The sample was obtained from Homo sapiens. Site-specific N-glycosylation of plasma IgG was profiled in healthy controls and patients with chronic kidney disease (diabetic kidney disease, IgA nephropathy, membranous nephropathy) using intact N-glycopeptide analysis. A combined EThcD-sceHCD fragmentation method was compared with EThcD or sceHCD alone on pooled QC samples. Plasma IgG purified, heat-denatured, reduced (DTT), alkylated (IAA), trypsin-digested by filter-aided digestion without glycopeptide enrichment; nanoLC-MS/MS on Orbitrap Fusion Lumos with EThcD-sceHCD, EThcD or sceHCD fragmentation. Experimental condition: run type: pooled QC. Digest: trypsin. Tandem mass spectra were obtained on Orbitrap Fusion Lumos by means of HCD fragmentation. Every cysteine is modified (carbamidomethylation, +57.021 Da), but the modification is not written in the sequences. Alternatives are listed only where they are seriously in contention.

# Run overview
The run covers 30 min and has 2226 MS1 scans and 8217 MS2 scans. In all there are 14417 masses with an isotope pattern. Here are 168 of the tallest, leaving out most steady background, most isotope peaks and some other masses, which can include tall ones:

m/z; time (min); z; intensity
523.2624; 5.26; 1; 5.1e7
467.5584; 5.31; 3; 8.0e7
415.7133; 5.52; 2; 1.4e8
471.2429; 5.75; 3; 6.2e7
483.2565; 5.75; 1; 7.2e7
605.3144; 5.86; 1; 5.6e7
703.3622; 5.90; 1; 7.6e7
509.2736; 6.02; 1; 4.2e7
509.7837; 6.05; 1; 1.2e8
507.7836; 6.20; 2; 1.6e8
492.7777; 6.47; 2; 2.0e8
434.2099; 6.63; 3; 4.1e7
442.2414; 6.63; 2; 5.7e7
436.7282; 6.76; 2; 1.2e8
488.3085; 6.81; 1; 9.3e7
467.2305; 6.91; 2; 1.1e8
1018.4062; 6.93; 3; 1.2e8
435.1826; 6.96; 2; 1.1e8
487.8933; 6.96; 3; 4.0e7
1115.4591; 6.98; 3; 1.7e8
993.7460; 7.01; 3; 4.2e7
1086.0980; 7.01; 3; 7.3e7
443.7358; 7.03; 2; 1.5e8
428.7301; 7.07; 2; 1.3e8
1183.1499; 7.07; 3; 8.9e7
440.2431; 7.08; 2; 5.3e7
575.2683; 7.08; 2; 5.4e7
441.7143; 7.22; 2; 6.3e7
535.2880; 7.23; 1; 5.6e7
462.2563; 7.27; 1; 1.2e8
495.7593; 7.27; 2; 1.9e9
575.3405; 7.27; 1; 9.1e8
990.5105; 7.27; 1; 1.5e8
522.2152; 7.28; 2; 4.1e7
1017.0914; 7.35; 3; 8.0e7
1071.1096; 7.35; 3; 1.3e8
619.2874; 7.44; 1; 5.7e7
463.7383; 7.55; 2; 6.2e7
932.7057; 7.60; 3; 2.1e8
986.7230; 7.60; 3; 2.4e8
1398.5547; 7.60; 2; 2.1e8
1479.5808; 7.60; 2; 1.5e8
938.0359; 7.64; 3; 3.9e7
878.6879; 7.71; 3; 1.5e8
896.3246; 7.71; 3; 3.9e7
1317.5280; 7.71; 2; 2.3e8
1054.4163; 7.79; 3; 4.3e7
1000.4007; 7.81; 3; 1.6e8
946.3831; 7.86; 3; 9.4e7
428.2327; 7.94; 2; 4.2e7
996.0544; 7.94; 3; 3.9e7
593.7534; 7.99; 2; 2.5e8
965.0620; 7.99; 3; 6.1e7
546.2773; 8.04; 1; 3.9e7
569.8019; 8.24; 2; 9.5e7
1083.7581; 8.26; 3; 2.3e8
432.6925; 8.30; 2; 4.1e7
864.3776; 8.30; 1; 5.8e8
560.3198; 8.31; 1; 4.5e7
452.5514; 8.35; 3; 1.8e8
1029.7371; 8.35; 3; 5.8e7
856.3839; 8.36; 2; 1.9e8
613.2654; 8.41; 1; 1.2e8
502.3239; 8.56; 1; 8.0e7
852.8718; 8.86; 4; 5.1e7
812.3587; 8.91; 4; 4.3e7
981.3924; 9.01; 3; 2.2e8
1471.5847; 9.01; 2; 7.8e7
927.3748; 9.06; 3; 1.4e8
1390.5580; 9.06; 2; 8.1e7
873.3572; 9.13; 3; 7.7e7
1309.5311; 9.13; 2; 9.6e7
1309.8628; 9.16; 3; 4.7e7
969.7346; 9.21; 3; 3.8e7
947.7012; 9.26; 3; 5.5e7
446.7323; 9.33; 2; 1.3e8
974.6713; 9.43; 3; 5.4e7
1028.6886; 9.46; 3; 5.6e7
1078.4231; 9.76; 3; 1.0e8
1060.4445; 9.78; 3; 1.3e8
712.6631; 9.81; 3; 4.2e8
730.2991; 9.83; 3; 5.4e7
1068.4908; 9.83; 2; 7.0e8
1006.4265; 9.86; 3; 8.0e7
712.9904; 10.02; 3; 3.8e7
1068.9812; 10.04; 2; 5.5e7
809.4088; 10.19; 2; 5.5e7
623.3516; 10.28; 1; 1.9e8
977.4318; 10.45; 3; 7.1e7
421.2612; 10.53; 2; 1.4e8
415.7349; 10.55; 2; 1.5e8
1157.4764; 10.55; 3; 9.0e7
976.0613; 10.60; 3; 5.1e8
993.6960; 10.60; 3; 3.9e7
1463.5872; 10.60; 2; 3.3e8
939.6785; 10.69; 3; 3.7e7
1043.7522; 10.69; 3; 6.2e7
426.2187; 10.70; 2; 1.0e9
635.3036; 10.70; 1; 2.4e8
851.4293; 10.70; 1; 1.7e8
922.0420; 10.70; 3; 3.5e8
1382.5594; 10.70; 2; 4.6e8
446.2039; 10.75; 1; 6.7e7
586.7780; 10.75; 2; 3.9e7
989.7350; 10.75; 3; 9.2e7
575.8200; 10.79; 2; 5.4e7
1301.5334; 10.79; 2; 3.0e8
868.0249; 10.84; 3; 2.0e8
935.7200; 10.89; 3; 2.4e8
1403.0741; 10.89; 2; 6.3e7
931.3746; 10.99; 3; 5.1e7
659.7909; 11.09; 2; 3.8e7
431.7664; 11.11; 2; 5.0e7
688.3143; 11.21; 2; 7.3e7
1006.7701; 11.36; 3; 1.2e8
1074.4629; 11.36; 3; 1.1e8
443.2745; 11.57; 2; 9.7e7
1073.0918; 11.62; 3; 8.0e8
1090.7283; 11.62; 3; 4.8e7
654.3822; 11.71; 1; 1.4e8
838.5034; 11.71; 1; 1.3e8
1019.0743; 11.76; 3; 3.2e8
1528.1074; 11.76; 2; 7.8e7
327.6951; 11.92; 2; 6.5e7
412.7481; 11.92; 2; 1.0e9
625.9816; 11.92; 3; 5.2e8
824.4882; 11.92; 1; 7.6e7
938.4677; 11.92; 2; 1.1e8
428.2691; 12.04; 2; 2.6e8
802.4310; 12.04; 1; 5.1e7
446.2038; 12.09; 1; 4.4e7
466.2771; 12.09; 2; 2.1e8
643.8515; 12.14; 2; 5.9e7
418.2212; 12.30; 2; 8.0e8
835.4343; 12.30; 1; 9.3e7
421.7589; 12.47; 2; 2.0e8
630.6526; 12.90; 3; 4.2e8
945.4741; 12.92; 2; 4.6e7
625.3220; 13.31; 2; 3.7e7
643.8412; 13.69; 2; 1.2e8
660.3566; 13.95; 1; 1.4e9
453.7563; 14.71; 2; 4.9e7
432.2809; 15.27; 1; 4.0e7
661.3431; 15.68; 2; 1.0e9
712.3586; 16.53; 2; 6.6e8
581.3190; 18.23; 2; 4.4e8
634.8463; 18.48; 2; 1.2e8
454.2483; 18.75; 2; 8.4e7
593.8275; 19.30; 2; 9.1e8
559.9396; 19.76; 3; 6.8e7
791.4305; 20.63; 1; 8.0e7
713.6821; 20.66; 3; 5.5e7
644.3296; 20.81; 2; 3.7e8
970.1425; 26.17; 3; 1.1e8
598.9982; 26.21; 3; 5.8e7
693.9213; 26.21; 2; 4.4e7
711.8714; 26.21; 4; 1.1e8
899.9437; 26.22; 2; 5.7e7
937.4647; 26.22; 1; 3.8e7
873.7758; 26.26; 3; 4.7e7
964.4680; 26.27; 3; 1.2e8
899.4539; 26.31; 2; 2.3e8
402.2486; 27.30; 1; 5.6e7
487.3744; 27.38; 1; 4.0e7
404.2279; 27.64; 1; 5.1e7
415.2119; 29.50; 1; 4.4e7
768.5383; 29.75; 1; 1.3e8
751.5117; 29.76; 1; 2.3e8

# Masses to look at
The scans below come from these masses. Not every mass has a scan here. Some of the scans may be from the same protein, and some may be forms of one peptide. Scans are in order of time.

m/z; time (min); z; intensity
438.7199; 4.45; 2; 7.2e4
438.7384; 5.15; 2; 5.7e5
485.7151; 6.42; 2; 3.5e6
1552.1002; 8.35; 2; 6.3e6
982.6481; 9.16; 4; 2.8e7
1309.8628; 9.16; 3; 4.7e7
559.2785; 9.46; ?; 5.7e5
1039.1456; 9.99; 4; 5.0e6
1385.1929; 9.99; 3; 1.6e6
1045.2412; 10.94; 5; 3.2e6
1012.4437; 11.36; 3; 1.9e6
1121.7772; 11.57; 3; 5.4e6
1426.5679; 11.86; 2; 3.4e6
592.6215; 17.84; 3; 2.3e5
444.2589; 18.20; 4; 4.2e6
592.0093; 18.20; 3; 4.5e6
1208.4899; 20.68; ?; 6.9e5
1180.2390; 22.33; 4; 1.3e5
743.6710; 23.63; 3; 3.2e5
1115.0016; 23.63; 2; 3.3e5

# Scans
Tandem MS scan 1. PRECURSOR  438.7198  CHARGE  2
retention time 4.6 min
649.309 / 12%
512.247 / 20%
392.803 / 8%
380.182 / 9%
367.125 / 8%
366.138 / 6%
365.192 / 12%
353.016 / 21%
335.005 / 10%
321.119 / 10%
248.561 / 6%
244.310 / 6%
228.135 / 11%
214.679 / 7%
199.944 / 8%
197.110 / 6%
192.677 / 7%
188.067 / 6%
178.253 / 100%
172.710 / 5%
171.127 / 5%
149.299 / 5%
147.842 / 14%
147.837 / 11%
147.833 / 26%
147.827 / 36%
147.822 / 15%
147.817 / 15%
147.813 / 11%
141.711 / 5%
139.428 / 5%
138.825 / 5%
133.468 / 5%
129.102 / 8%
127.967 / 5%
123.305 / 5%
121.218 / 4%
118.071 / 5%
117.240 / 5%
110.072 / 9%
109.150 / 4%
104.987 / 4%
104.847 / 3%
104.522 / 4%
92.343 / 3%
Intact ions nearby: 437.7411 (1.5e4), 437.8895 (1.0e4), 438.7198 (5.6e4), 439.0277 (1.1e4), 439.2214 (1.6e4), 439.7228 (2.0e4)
Peak labels: nothing assigned
Match: no confident match

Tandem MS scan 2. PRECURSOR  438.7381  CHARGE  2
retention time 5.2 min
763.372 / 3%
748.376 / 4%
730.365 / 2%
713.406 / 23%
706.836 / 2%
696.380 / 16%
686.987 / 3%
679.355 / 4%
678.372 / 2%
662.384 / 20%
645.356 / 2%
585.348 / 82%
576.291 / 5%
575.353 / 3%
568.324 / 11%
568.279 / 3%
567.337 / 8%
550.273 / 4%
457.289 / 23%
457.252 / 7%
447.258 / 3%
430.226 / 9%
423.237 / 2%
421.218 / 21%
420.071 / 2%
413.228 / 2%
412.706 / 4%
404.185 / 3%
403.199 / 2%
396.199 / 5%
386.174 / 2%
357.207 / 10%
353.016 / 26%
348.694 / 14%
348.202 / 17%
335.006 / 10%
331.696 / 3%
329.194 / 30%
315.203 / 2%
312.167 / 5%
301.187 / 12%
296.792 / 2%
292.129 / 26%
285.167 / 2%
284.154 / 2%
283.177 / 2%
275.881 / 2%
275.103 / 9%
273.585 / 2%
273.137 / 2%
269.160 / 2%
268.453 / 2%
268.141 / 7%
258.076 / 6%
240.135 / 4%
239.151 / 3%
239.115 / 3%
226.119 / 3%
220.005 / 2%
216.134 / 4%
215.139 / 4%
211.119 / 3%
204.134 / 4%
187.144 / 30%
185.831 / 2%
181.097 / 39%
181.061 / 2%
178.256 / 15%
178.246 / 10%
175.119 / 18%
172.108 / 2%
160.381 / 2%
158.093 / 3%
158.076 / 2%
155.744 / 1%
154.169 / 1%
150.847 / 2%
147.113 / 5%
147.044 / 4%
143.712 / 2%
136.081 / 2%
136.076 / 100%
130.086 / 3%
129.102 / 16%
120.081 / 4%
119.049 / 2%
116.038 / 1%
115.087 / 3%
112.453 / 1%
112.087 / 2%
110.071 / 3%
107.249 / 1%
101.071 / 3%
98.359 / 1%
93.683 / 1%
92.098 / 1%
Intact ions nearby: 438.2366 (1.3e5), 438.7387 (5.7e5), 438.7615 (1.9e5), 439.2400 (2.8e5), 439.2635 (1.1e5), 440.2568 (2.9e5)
Peak labels: 147.11: y1 +K | 204.13: y2 +G | 301.19: y3 +P | 457.29: y4 +R | 585.35: y5 +Q | 713.41: y6 +Q | 357.21: y6(2+) | 292.13: b2 +YQ | 576.29: b4 +QR | 730.37: b6 +PG | 129.10: y1-18 | 130.09: y1-17 | 283.18: y3-18 | 568.32: y5-17 | 696.38: y6-17 | 348.69: y6-17(2+) | 275.10: b2-17 | 430.23: parent-17(2+) | 285.17: internal QR | 413.23: internal QQR | 101.07: immonium Q | 112.09: immonium R-17 | 136.08: immonium Y
Match: YQQRPGK (confident)

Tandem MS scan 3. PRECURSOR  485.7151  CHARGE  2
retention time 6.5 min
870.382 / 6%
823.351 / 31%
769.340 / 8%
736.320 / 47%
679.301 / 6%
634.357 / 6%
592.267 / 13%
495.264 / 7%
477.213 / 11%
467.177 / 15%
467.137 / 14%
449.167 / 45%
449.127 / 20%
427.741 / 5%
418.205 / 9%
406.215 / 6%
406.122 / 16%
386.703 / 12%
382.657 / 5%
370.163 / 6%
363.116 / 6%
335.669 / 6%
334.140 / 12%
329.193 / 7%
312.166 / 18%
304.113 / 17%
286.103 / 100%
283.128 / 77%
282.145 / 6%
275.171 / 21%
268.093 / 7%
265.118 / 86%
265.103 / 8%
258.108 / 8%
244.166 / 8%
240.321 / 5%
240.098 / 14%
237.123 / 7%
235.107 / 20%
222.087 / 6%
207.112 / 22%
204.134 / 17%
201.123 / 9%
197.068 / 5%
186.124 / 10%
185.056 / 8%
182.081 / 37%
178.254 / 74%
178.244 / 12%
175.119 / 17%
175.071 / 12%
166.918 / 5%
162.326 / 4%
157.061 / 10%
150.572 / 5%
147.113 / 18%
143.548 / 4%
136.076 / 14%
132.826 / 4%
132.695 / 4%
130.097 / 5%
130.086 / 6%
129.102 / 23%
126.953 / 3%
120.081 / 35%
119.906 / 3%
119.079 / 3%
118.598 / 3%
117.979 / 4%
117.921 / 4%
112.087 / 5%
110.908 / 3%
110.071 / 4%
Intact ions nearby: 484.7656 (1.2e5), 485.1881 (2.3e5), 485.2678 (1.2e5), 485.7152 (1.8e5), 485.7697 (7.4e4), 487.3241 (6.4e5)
Peak labels: 175.12: y1 +R | 418.21: y4 +GAD | 592.27: y6 +SS | 679.30: y7 +S | 736.32: y8 +G | 823.35: y9 +S | 235.11: b2 +FS | 207.11: a2 | 112.09: immonium R-17 | 120.08: immonium F
Match: FSGSSSGADR (confident)

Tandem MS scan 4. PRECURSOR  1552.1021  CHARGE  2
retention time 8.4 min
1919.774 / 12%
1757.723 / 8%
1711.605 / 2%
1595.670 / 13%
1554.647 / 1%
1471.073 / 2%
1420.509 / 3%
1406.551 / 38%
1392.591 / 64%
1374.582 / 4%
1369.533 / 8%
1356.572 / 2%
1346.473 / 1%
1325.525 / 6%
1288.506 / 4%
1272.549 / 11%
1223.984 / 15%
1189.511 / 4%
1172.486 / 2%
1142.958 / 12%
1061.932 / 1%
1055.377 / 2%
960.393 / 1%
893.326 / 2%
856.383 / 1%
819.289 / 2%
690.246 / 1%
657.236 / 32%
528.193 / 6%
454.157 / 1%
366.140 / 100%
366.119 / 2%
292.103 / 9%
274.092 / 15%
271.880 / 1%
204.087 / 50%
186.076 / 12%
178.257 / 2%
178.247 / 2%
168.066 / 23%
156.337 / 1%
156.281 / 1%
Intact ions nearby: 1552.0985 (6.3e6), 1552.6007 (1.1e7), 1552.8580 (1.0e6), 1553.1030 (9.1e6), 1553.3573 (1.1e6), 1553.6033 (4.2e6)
Peak labels: nothing assigned
Match: unidentified

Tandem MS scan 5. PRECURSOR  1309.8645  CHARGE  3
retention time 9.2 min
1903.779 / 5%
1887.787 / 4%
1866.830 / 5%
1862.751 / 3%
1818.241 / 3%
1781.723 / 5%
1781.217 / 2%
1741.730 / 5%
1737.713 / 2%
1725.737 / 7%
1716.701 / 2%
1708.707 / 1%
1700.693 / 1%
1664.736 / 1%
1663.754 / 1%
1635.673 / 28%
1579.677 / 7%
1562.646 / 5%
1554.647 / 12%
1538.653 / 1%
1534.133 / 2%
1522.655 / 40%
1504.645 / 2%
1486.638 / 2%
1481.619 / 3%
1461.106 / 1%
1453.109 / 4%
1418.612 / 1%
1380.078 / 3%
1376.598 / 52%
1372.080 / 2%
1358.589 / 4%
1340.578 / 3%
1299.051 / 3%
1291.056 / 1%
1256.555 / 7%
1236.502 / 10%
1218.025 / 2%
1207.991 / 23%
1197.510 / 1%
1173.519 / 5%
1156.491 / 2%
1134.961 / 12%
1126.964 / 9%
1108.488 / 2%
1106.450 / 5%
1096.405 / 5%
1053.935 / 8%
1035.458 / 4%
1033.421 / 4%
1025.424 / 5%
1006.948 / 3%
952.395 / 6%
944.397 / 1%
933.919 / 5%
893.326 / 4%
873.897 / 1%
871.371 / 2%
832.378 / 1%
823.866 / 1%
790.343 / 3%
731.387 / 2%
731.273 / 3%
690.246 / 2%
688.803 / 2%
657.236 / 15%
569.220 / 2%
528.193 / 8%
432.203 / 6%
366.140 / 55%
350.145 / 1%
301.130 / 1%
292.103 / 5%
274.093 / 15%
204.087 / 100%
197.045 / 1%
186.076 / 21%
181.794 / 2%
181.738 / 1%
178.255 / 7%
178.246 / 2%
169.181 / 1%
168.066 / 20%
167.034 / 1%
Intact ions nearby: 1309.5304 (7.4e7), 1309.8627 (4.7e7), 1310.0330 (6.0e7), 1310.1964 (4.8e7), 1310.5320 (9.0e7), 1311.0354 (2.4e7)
Peak labels: 432.20: y3 +PCR | 731.39: y6 +VTV | 301.13: b2 +HY | 168.07: oxonium HexNAc-2H2O | 186.08: oxonium HexNAc-H2O | 204.09: oxonium HexNAc | 274.09: oxonium NeuAc-H2O | 292.10: oxonium NeuAc | 366.14: oxonium HexHexNAc | 528.19: oxonium Hex2HexNAc | 657.24: oxonium HexHexNAcNeuAc | 832.38: Y0(2+) | 933.92: Y1(2+) | 1006.95: Y1+Fuc(2+) | 1035.46: Y2(2+) | 1108.49: Y2+Fuc(2+) | 1197.51: Y4(2+) | 1663.75: Y0 | 1866.83: Y1
Match: HYTN(HexNAc5Hex5Fuc1NeuAc1)SSQDVTVPCR via the M+1 peak (probable)

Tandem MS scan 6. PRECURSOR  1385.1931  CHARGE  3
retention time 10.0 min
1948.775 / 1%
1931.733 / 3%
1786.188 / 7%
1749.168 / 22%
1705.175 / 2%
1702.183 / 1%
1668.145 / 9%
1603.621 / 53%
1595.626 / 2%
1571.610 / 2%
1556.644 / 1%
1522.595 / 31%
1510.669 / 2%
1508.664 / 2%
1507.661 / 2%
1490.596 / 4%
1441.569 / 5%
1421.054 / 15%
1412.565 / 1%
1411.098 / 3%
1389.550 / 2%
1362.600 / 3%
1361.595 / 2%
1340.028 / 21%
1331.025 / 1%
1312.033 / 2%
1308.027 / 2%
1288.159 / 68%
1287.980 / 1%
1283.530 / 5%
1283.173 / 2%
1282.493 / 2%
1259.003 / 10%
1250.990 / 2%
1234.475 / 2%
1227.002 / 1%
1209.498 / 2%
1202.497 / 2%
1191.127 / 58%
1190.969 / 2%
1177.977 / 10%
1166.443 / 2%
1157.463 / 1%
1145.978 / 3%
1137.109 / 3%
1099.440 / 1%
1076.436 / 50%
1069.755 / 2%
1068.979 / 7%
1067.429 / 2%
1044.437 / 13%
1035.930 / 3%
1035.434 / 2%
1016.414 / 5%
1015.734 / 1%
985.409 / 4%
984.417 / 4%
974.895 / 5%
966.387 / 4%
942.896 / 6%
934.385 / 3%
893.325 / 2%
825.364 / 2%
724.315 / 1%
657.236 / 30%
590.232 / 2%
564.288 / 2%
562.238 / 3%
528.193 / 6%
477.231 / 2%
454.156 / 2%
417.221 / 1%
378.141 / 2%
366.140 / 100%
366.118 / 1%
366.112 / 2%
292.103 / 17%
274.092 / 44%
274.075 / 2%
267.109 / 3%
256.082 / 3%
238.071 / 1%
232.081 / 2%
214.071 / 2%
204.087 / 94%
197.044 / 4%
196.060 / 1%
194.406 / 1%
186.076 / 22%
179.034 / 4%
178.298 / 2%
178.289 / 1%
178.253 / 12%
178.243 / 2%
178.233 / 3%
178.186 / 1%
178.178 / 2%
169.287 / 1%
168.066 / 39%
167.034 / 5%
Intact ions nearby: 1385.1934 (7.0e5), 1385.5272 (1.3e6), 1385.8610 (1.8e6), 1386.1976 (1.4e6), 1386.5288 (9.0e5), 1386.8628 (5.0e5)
Peak labels: 417.22: y4 | 564.29: y5 +F | 724.32: y6 +C | 825.36: y7 +T | 985.41: y8 +C | 1099.44: y9 +N | 267.11: b2 +HE | 590.23: b5 +EGH | 378.14: b3-18 | 562.24: a5 | 168.07: oxonium HexNAc-2H2O | 186.08: oxonium HexNAc-H2O | 204.09: oxonium HexNAc | 274.09: oxonium NeuAc-H2O | 292.10: oxonium NeuAc | 366.14: oxonium HexHexNAc | 528.19: oxonium Hex2HexNAc | 657.24: oxonium HexHexNAcNeuAc | 974.90: Y0(2+) | 1076.44: Y1(2+) | 1177.98: Y2(2+) | 1259.00: Y3(2+) | 1340.03: Y4(2+) | 1421.05: Y5(2+) | 1948.78: Y0
Match: HEEGHM(ox)LN(HexNAc4Hex5NeuAc2)CTCFGQGR (probable)

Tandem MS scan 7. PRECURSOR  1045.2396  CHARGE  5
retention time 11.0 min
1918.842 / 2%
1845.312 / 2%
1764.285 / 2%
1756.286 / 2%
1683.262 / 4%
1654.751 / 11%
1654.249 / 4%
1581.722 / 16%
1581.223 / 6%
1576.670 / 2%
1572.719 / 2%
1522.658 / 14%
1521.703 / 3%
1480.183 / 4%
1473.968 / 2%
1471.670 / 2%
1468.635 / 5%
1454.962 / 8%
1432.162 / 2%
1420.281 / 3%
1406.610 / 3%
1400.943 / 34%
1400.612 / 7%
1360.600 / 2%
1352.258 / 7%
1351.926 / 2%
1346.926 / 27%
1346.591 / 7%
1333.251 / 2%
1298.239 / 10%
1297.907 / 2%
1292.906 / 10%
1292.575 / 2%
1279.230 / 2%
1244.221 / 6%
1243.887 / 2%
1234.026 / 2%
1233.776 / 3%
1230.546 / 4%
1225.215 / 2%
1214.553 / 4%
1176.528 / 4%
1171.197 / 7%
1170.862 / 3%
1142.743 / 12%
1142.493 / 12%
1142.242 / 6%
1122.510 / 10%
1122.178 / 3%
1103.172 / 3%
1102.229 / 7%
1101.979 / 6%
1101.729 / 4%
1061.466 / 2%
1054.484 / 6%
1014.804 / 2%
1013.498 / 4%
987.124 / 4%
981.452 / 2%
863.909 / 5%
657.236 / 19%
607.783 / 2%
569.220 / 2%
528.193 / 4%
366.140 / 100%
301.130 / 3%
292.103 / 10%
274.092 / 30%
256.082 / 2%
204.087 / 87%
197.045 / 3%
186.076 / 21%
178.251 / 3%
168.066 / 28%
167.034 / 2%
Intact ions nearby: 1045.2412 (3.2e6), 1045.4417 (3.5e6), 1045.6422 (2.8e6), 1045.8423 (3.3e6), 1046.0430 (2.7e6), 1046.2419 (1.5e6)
Peak labels: nothing assigned
Match: unknown

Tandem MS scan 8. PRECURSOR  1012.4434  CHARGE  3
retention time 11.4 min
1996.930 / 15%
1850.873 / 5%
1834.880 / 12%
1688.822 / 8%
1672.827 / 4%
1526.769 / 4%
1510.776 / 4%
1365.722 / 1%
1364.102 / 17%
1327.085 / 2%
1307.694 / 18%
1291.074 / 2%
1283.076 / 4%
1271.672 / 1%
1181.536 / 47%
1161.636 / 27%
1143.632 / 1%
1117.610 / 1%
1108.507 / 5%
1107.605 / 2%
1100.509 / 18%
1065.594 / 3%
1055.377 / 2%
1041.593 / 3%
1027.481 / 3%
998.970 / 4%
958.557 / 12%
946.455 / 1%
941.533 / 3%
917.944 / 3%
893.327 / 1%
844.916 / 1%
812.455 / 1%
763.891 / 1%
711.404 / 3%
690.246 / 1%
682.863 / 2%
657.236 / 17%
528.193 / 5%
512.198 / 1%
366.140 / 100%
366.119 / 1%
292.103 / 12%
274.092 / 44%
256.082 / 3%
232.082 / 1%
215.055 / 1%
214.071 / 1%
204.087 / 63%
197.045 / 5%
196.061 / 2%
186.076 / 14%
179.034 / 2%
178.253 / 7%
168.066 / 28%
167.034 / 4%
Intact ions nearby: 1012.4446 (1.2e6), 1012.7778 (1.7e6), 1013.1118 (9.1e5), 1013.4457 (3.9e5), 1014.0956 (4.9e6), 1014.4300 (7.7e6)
Peak labels: 711.40: b7 | 812.46: b8 +T | 168.07: oxonium HexNAc-2H2O | 186.08: oxonium HexNAc-H2O | 204.09: oxonium HexNAc | 366.14: oxonium HexHexNAc | 512.20: oxonium HexHexNAcFuc | 528.19: oxonium Hex2HexNAc | 682.86: Y2(2+) | 763.89: Y3(2+) | 844.92: Y4(2+) | 958.56: Y0 | 1161.64: Y1 | 1307.69: Y1+Fuc | 1510.78: Y2+Fuc | 1526.77: Y3 | 1688.82: Y4 | 1850.87: Y5
Match: TPLTANITK, glycosylated (about 2077 Da of glycan, composition uncertain) (probable)

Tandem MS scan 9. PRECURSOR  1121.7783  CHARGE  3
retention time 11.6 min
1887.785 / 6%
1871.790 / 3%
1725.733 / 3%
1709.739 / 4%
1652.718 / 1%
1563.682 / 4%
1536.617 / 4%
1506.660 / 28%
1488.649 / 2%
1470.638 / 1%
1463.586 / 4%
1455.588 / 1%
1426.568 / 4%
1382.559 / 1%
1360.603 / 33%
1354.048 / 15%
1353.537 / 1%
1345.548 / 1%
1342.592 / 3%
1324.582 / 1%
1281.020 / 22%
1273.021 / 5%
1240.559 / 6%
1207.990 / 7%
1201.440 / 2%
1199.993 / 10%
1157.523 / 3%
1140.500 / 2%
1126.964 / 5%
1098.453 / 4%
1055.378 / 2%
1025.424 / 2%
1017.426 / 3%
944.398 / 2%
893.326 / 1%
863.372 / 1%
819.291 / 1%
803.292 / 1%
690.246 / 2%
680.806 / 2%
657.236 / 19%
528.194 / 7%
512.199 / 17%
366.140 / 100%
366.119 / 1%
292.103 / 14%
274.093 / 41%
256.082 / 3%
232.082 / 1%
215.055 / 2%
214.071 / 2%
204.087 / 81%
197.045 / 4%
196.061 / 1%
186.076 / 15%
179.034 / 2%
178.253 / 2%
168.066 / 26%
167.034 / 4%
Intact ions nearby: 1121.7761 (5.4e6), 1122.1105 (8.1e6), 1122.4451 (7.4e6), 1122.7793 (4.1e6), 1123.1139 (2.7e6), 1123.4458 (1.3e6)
Peak labels: nothing assigned
Match: none found

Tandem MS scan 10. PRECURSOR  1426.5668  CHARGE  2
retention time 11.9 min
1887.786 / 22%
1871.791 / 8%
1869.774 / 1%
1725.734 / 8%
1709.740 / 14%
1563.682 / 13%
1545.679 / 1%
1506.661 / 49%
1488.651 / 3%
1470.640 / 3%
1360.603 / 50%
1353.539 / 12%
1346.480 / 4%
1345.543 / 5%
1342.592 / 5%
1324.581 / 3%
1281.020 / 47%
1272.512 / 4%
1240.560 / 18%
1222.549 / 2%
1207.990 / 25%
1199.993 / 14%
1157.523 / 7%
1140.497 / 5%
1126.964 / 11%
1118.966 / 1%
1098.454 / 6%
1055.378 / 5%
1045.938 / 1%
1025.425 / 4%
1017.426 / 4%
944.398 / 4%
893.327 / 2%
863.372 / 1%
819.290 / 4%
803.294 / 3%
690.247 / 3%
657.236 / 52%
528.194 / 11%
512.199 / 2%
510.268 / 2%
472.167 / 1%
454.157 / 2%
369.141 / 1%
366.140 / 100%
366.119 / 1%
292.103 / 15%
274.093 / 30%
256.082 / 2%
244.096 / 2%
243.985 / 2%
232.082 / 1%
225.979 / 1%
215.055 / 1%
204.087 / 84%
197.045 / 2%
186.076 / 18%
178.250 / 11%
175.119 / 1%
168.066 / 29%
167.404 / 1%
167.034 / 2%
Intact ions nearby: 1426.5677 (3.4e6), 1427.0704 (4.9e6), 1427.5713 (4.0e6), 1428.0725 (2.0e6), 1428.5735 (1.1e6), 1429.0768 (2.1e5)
Peak labels: nothing assigned
Match: none found

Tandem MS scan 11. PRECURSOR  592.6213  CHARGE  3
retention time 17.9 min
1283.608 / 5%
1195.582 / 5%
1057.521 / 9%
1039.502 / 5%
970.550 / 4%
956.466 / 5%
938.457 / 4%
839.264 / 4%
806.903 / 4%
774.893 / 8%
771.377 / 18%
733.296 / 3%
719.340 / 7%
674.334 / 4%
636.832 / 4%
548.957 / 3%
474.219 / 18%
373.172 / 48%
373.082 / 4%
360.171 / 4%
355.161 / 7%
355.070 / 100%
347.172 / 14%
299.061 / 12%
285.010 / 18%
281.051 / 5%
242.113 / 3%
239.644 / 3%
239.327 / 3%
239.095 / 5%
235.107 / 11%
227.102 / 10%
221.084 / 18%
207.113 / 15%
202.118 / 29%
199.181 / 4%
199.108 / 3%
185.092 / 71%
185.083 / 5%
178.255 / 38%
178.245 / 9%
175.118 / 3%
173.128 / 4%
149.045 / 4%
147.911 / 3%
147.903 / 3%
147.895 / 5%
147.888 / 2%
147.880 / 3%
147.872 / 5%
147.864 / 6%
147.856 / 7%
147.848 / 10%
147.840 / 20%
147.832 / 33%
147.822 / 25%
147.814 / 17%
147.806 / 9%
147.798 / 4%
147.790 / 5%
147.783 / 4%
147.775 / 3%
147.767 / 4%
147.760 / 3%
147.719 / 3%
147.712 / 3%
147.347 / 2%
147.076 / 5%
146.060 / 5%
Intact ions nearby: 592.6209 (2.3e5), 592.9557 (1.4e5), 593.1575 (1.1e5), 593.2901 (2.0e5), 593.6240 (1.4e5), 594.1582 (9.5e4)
Peak labels: nothing assigned
Match: unidentified

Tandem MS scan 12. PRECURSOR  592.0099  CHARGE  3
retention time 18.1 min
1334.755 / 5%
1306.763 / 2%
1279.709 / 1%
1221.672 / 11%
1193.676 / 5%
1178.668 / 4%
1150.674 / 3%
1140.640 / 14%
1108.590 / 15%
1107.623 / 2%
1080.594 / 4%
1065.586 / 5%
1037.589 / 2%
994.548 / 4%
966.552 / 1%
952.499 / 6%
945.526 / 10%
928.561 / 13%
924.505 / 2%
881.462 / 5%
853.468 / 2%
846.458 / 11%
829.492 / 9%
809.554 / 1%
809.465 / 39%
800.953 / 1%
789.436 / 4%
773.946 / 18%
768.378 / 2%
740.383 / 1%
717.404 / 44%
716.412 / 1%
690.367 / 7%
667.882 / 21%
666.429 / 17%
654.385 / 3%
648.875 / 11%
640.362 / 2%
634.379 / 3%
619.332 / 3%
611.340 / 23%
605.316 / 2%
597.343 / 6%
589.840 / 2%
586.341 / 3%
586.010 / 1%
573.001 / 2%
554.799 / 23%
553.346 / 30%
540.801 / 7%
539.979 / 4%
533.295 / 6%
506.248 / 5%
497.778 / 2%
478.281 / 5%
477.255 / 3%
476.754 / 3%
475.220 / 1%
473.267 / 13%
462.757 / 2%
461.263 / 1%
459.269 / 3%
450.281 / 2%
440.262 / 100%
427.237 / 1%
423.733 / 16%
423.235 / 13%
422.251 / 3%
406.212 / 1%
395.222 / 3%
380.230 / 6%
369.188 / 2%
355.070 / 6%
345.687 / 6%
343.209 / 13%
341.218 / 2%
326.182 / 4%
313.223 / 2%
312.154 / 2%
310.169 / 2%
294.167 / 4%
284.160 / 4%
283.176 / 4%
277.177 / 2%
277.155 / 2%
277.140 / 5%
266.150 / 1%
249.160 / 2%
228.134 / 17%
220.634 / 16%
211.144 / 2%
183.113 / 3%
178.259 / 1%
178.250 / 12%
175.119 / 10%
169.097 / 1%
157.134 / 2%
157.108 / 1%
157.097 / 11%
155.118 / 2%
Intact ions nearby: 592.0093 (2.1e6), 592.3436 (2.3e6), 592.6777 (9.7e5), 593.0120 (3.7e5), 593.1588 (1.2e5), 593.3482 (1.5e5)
Peak labels: 175.12: y1 +R | 343.21: y3 +PA | 440.26: y4 +P | 220.63: y4(2+) | 553.35: y5 +L | 277.18: y5(2+) | 666.43: y6 +L | 829.49: y7 +Y | 928.56: y8 +V | 1140.64: y10 +PD | 648.88: y11(2+) +R | 717.40: y12(2+) +H | 773.95: y13(2+) +L | 809.47: y14(2+) +A | 539.98: y14(3+) | 573.00: y15(3+) +V | 157.10: b2 +GV | 228.13: b3 +A | 341.22: b4 +L | 478.28: b5 +H | 634.38: b6 +R | 846.46: b8 +PD | 423.73: b8(2+) | 945.53: b9 +V | 473.27: b9(2+) | 1108.59: b10 +Y | 554.80: b10(2+) | 1221.67: b11 +L | 611.34: b11(2+) | 1334.76: b12 +L | 667.88: b12(2+) | 716.41: b13(2+) +P | 157.11: y1-18 | 326.18: y3-17 | 422.25: y4-18 | 423.24: y4-17 | 1279.71: y11-17 | 640.36: y11-17(2+) | 800.95: y14-17(2+) | 313.22: a4 | 450.28: a5 | 1080.59: a10 | 1193.68: a11 | 1306.76: a12 | 586.01: parent-18(3+) | 169.10: internal PA | 211.14: internal LP | 249.16: internal YL-28 | 266.15: internal PPA | 277.16: internal YL | 294.17: internal HR | 312.15: internal PDV | 369.19: internal RPD | 475.22: internal PDVY | 506.25: internal HRPD | 586.34: parent-18(3+) isotope
Match: GVALHRPDVYLLPPAR (confident)

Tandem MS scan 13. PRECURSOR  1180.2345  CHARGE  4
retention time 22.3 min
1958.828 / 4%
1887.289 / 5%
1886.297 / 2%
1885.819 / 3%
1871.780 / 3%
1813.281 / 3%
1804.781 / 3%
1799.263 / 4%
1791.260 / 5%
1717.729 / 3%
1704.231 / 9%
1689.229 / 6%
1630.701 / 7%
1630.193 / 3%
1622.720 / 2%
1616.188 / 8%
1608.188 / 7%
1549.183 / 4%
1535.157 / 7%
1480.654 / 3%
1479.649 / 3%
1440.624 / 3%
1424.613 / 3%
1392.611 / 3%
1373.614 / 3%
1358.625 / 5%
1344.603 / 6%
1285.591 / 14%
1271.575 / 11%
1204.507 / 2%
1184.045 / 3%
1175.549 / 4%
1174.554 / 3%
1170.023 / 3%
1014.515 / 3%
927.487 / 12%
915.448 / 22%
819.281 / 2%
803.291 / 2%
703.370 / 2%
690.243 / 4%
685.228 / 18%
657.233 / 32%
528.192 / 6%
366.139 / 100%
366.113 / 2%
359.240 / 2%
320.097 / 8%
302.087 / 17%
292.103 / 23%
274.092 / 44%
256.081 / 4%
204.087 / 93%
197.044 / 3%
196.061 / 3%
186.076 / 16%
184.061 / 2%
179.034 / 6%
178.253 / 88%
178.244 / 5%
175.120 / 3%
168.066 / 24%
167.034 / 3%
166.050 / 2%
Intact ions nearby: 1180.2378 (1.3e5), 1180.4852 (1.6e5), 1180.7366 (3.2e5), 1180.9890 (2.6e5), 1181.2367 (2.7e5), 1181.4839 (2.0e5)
Peak labels: 175.12: y1 +R | 359.24: y3 +AI | 703.37: y6 +QDT | 915.45: y8 +PD | 1014.52: y9 +V | 1174.55: y10 +C | 1392.61: y12 +SM | 1479.65: y13 +S | 1424.61: b13 | 168.07: oxonium HexNAc-2H2O | 186.08: oxonium HexNAc-H2O | 204.09: oxonium HexNAc | 366.14: oxonium HexHexNAc | 528.19: oxonium Hex2HexNAc | 1170.02: Y0(2+) | 1271.58: Y1(2+) | 1344.60: Y1+Fuc(2+) | 1535.16: Y4(2+) | 1616.19: Y5(2+) | 1175.55: y10 isotope | 1480.65: y13 isotope
Match: GLTFQQNASSMCVPDQDTAIR carrying about 2378 Da of N-glycan of unsettled composition, taking the precursor as the M+1 isotope peak (probable)

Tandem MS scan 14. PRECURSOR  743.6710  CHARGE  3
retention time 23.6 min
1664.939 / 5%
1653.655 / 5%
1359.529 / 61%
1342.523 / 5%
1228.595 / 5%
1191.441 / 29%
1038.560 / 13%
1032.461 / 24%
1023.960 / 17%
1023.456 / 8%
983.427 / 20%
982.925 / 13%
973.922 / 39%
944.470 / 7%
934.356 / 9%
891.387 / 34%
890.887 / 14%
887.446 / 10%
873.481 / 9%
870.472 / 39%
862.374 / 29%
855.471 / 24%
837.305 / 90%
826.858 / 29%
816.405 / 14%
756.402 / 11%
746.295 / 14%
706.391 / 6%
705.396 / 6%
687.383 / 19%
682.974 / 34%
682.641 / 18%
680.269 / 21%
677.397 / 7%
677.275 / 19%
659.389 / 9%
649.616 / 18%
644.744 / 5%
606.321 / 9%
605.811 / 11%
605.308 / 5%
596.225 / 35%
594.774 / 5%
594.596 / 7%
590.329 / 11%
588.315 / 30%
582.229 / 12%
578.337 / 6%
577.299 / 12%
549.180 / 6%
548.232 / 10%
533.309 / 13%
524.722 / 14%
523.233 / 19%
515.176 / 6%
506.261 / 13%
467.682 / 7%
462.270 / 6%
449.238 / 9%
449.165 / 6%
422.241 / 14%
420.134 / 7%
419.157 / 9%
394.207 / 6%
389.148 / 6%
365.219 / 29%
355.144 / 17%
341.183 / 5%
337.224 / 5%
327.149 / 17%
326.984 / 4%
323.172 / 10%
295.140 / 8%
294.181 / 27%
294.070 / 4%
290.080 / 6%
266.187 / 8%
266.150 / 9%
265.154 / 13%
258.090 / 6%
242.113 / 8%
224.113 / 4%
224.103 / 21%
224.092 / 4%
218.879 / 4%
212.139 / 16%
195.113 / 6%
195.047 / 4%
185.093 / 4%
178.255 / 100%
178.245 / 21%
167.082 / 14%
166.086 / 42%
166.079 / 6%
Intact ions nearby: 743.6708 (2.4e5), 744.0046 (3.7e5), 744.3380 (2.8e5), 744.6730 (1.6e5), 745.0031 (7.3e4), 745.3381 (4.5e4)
Peak labels: 166.09: y1 +F | 265.15: y2 +V | 449.24: y4 +PS | 506.26: y5 +G | 577.30: y6 +A | 870.47: y9 +PPV | 1038.56: y11 +PA | 449.17: b3 +KCC | 548.23: b4 +V | 677.28: b5 +E | 837.31: b6 +C | 419.16: b6(2+) | 934.36: b7 +P | 467.68: b7(2+) | 1191.44: b9 +PC | 596.23: b9(2+) | 644.74: b10(2+) +P | 1359.53: b11 +A | 680.27: b11(2+) | 826.86: b14(2+) +PPV | 862.37: b15(2+) +A | 890.89: b16(2+) +G | 982.93: b18(2+) +PS | 1032.46: b19(2+) +V | 973.92: b18-18(2+) | 1023.46: b19-18(2+) | 167.08: internal PS-18 | 185.09: internal PS | 195.11: internal PP | 224.10: internal GPS-18 | 242.11: internal GPS | 258.09: internal CP | 266.15: internal PAP | 290.08: internal EC | 294.18: internal PPV | 341.18: internal GPSV | 355.14: internal CPP | 365.22: internal APPV | 389.15: internal CVE | 420.13: internal CCV | 422.24: internal PPVAG | 462.27: internal PAPPV | 515.18: internal CPPC | 523.23: internal PPCPA | 533.31: internal PAPPVA | 549.18: internal CCVE | 983.43: b18(2+) isotope | 1023.96: b19-18(2+) isotope
Match: KCCVECPPCPAPPVAGPSVF (confident)

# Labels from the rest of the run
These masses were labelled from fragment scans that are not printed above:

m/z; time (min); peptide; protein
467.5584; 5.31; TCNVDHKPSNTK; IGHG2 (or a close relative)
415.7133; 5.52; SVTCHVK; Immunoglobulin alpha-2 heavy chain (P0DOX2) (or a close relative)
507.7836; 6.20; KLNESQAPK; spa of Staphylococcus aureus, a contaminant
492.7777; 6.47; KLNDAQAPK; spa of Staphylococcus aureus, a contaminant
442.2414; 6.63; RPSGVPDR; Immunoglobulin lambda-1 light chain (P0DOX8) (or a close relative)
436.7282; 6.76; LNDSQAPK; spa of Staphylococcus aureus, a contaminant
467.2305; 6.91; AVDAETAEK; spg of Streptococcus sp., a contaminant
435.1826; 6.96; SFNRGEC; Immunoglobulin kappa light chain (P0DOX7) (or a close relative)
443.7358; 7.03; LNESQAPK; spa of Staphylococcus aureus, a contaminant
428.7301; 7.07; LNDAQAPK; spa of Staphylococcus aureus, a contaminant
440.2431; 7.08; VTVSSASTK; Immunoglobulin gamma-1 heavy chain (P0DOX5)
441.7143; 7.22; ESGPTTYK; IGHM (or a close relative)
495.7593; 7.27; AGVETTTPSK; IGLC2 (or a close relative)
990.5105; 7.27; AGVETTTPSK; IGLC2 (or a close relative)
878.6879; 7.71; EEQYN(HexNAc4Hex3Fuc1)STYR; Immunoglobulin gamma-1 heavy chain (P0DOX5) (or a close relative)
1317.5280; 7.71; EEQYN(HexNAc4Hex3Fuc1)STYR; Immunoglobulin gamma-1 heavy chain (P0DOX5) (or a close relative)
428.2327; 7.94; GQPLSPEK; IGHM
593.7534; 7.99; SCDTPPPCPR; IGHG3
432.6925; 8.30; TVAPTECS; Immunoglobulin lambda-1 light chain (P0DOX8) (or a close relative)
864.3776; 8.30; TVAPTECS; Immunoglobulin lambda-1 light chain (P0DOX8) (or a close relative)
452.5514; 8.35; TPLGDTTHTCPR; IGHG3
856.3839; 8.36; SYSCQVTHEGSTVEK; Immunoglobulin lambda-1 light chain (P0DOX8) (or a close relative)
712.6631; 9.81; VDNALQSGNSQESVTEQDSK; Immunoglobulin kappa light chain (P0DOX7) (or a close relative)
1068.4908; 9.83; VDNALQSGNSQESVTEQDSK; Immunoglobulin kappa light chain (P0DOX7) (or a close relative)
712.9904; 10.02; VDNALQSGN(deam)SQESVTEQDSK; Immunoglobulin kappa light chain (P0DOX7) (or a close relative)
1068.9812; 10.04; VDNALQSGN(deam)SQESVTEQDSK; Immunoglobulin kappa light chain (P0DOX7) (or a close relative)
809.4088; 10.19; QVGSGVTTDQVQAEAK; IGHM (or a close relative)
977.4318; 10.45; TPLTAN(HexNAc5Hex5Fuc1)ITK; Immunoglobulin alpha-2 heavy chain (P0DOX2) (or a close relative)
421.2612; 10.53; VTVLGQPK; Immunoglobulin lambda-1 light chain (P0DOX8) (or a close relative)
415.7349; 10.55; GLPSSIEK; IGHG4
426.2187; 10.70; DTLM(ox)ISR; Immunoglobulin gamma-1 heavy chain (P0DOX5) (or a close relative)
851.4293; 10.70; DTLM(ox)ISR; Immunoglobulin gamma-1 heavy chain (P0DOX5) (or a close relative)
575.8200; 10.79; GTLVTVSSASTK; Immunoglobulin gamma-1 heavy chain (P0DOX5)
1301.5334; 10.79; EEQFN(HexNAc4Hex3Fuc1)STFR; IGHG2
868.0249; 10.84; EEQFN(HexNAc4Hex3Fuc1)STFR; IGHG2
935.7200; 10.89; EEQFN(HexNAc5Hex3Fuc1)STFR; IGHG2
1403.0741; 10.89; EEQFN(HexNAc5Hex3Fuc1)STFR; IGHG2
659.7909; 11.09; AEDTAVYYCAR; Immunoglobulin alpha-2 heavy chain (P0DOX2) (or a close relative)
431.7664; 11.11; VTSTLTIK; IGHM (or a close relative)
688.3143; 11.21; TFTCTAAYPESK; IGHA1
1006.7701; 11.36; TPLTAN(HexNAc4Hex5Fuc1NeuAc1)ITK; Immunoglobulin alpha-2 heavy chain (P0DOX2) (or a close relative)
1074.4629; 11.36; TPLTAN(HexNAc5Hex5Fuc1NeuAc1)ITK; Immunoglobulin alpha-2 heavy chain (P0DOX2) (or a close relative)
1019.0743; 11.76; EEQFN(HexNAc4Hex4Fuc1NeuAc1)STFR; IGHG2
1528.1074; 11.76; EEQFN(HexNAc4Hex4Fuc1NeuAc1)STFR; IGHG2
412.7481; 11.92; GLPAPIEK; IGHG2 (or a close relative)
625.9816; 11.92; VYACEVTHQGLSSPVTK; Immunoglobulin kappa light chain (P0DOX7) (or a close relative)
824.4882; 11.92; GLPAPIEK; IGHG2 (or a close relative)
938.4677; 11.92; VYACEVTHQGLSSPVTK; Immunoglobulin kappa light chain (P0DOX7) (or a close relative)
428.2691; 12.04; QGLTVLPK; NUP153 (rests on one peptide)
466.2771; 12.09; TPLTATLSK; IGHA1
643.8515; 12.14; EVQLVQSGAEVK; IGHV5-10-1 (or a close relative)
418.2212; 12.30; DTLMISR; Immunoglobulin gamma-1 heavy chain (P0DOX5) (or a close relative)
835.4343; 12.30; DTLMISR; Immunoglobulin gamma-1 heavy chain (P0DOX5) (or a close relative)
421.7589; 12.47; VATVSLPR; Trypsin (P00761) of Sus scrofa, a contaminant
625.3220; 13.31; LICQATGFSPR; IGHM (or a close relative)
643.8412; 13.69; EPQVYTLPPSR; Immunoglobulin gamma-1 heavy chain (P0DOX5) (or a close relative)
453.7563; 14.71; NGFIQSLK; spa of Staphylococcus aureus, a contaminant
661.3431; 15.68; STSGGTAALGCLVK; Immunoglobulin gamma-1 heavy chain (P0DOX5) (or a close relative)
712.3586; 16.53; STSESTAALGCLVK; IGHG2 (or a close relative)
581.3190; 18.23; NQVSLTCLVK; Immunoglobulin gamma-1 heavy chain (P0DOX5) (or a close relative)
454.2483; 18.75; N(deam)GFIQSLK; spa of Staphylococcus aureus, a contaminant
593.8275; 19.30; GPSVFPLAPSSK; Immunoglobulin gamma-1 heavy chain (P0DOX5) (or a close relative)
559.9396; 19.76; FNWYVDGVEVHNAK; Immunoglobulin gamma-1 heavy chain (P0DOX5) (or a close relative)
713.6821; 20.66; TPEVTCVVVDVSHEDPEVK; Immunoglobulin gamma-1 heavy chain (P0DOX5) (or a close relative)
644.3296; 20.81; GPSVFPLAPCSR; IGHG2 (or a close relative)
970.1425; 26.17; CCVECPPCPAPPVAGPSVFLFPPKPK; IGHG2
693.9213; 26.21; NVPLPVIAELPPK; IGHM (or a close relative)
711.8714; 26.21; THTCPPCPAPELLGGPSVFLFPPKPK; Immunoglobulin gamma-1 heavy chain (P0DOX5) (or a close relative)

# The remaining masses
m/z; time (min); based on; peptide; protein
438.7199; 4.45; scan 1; not assigned; -
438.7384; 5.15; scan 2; YQQRPGK; IGLV9-49
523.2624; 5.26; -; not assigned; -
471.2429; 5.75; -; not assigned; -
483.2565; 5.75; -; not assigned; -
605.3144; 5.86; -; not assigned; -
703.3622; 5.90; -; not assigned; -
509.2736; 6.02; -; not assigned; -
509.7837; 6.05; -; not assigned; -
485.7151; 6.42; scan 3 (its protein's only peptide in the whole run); FSGSSSGADR; IGLV4-60 (rests on one peptide)
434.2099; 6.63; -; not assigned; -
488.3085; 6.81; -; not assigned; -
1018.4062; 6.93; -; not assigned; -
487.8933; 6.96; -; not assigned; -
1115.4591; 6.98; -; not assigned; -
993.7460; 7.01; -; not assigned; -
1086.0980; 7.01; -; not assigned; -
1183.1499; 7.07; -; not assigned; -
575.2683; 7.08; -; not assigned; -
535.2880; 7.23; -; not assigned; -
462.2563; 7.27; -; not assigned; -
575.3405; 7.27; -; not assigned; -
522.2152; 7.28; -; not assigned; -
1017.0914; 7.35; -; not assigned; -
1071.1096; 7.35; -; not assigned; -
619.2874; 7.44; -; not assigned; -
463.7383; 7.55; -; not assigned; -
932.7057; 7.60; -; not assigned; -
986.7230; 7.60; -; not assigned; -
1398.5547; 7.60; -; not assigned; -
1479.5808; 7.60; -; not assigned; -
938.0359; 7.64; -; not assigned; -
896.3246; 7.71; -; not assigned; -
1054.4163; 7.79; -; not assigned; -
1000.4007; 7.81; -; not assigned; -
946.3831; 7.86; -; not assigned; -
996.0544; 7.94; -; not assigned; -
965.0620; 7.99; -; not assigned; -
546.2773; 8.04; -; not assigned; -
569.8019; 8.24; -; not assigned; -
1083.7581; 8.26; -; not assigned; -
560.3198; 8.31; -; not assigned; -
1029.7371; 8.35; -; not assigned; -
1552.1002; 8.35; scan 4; not assigned; -
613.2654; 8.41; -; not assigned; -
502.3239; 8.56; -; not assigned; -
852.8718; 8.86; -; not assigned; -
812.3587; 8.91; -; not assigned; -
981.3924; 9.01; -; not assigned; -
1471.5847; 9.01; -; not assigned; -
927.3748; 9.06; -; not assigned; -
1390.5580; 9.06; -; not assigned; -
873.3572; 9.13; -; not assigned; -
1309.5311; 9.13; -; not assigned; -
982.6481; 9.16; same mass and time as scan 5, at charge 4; HYTN(HexNAc5Hex5Fuc1NeuAc1)SSQDVTVPCR via the M+1 peak; Immunoglobulin alpha-2 heavy chain (P0DOX2) (or a close relative)
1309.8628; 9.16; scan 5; HYTN(HexNAc5Hex5Fuc1NeuAc1)SSQDVTVPCR via the M+1 peak; Immunoglobulin alpha-2 heavy chain (P0DOX2) (or a close relative)
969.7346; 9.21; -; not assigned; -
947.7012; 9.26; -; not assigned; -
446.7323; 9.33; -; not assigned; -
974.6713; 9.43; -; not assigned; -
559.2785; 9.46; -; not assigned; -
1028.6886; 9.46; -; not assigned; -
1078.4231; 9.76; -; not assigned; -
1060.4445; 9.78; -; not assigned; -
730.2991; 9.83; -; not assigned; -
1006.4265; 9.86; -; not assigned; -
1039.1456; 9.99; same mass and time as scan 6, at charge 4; HEEGHM(ox)LN(HexNAc4Hex5NeuAc2)CTCFGQGR; FN1
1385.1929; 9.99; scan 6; HEEGHM(ox)LN(HexNAc4Hex5NeuAc2)CTCFGQGR; FN1
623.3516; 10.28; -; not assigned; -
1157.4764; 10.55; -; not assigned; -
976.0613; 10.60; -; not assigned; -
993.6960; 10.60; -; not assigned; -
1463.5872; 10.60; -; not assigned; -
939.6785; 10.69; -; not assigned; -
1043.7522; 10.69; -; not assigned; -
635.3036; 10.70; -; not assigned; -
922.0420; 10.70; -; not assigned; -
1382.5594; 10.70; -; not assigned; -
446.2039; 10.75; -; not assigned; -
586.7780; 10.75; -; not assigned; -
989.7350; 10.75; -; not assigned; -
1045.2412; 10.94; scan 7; not assigned; -
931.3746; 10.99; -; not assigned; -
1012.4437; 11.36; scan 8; TPLTANITK plus an N-glycan near 2077 Da; its composition is open; Immunoglobulin alpha-2 heavy chain (P0DOX2) (or a close relative)
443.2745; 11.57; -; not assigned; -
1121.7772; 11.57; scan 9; not assigned; -
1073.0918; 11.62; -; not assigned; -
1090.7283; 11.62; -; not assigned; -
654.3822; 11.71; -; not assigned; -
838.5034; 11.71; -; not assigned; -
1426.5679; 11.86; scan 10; not assigned; -
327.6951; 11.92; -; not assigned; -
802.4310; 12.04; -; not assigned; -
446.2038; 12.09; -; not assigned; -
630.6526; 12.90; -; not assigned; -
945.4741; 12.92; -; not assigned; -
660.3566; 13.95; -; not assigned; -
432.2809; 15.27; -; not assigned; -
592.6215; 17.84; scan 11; not assigned; -
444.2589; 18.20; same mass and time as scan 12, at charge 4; GVALHRPDVYLLPPAR; IGHM (or a close relative)
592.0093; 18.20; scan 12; GVALHRPDVYLLPPAR; IGHM (or a close relative)
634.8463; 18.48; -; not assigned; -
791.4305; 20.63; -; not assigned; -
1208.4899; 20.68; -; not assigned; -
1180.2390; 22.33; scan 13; GLTFQQNASSMCVPDQDTAIR carrying about 2378 Da of N-glycan of unsettled composition, taking the precursor as the M+1 isotope peak; IGHM (or a close relative)
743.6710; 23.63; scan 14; KCCVECPPCPAPPVAGPSVF; IGHG2
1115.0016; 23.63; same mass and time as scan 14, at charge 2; KCCVECPPCPAPPVAGPSVF; IGHG2
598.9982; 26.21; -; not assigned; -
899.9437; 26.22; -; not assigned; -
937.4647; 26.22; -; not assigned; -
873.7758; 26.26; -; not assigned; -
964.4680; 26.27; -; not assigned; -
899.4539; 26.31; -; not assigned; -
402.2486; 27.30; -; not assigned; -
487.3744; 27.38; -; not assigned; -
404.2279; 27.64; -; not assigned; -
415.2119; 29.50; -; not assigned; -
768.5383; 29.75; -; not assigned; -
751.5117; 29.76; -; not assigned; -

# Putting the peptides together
- Scans 5 and 8: 2 peptides of Immunoglobulin alpha-2 heavy chain (P0DOX2). These scans cover residues 204-217 and 315-323 of its 455 residues. Each could also come from a close relative.
- Scans 12 and 13: 2 peptides of Immunoglobulin heavy constant mu (IGHM, P01871). These scans cover residues 203-223 and 323-338 of its 474 residues. Each could also come from a close relative.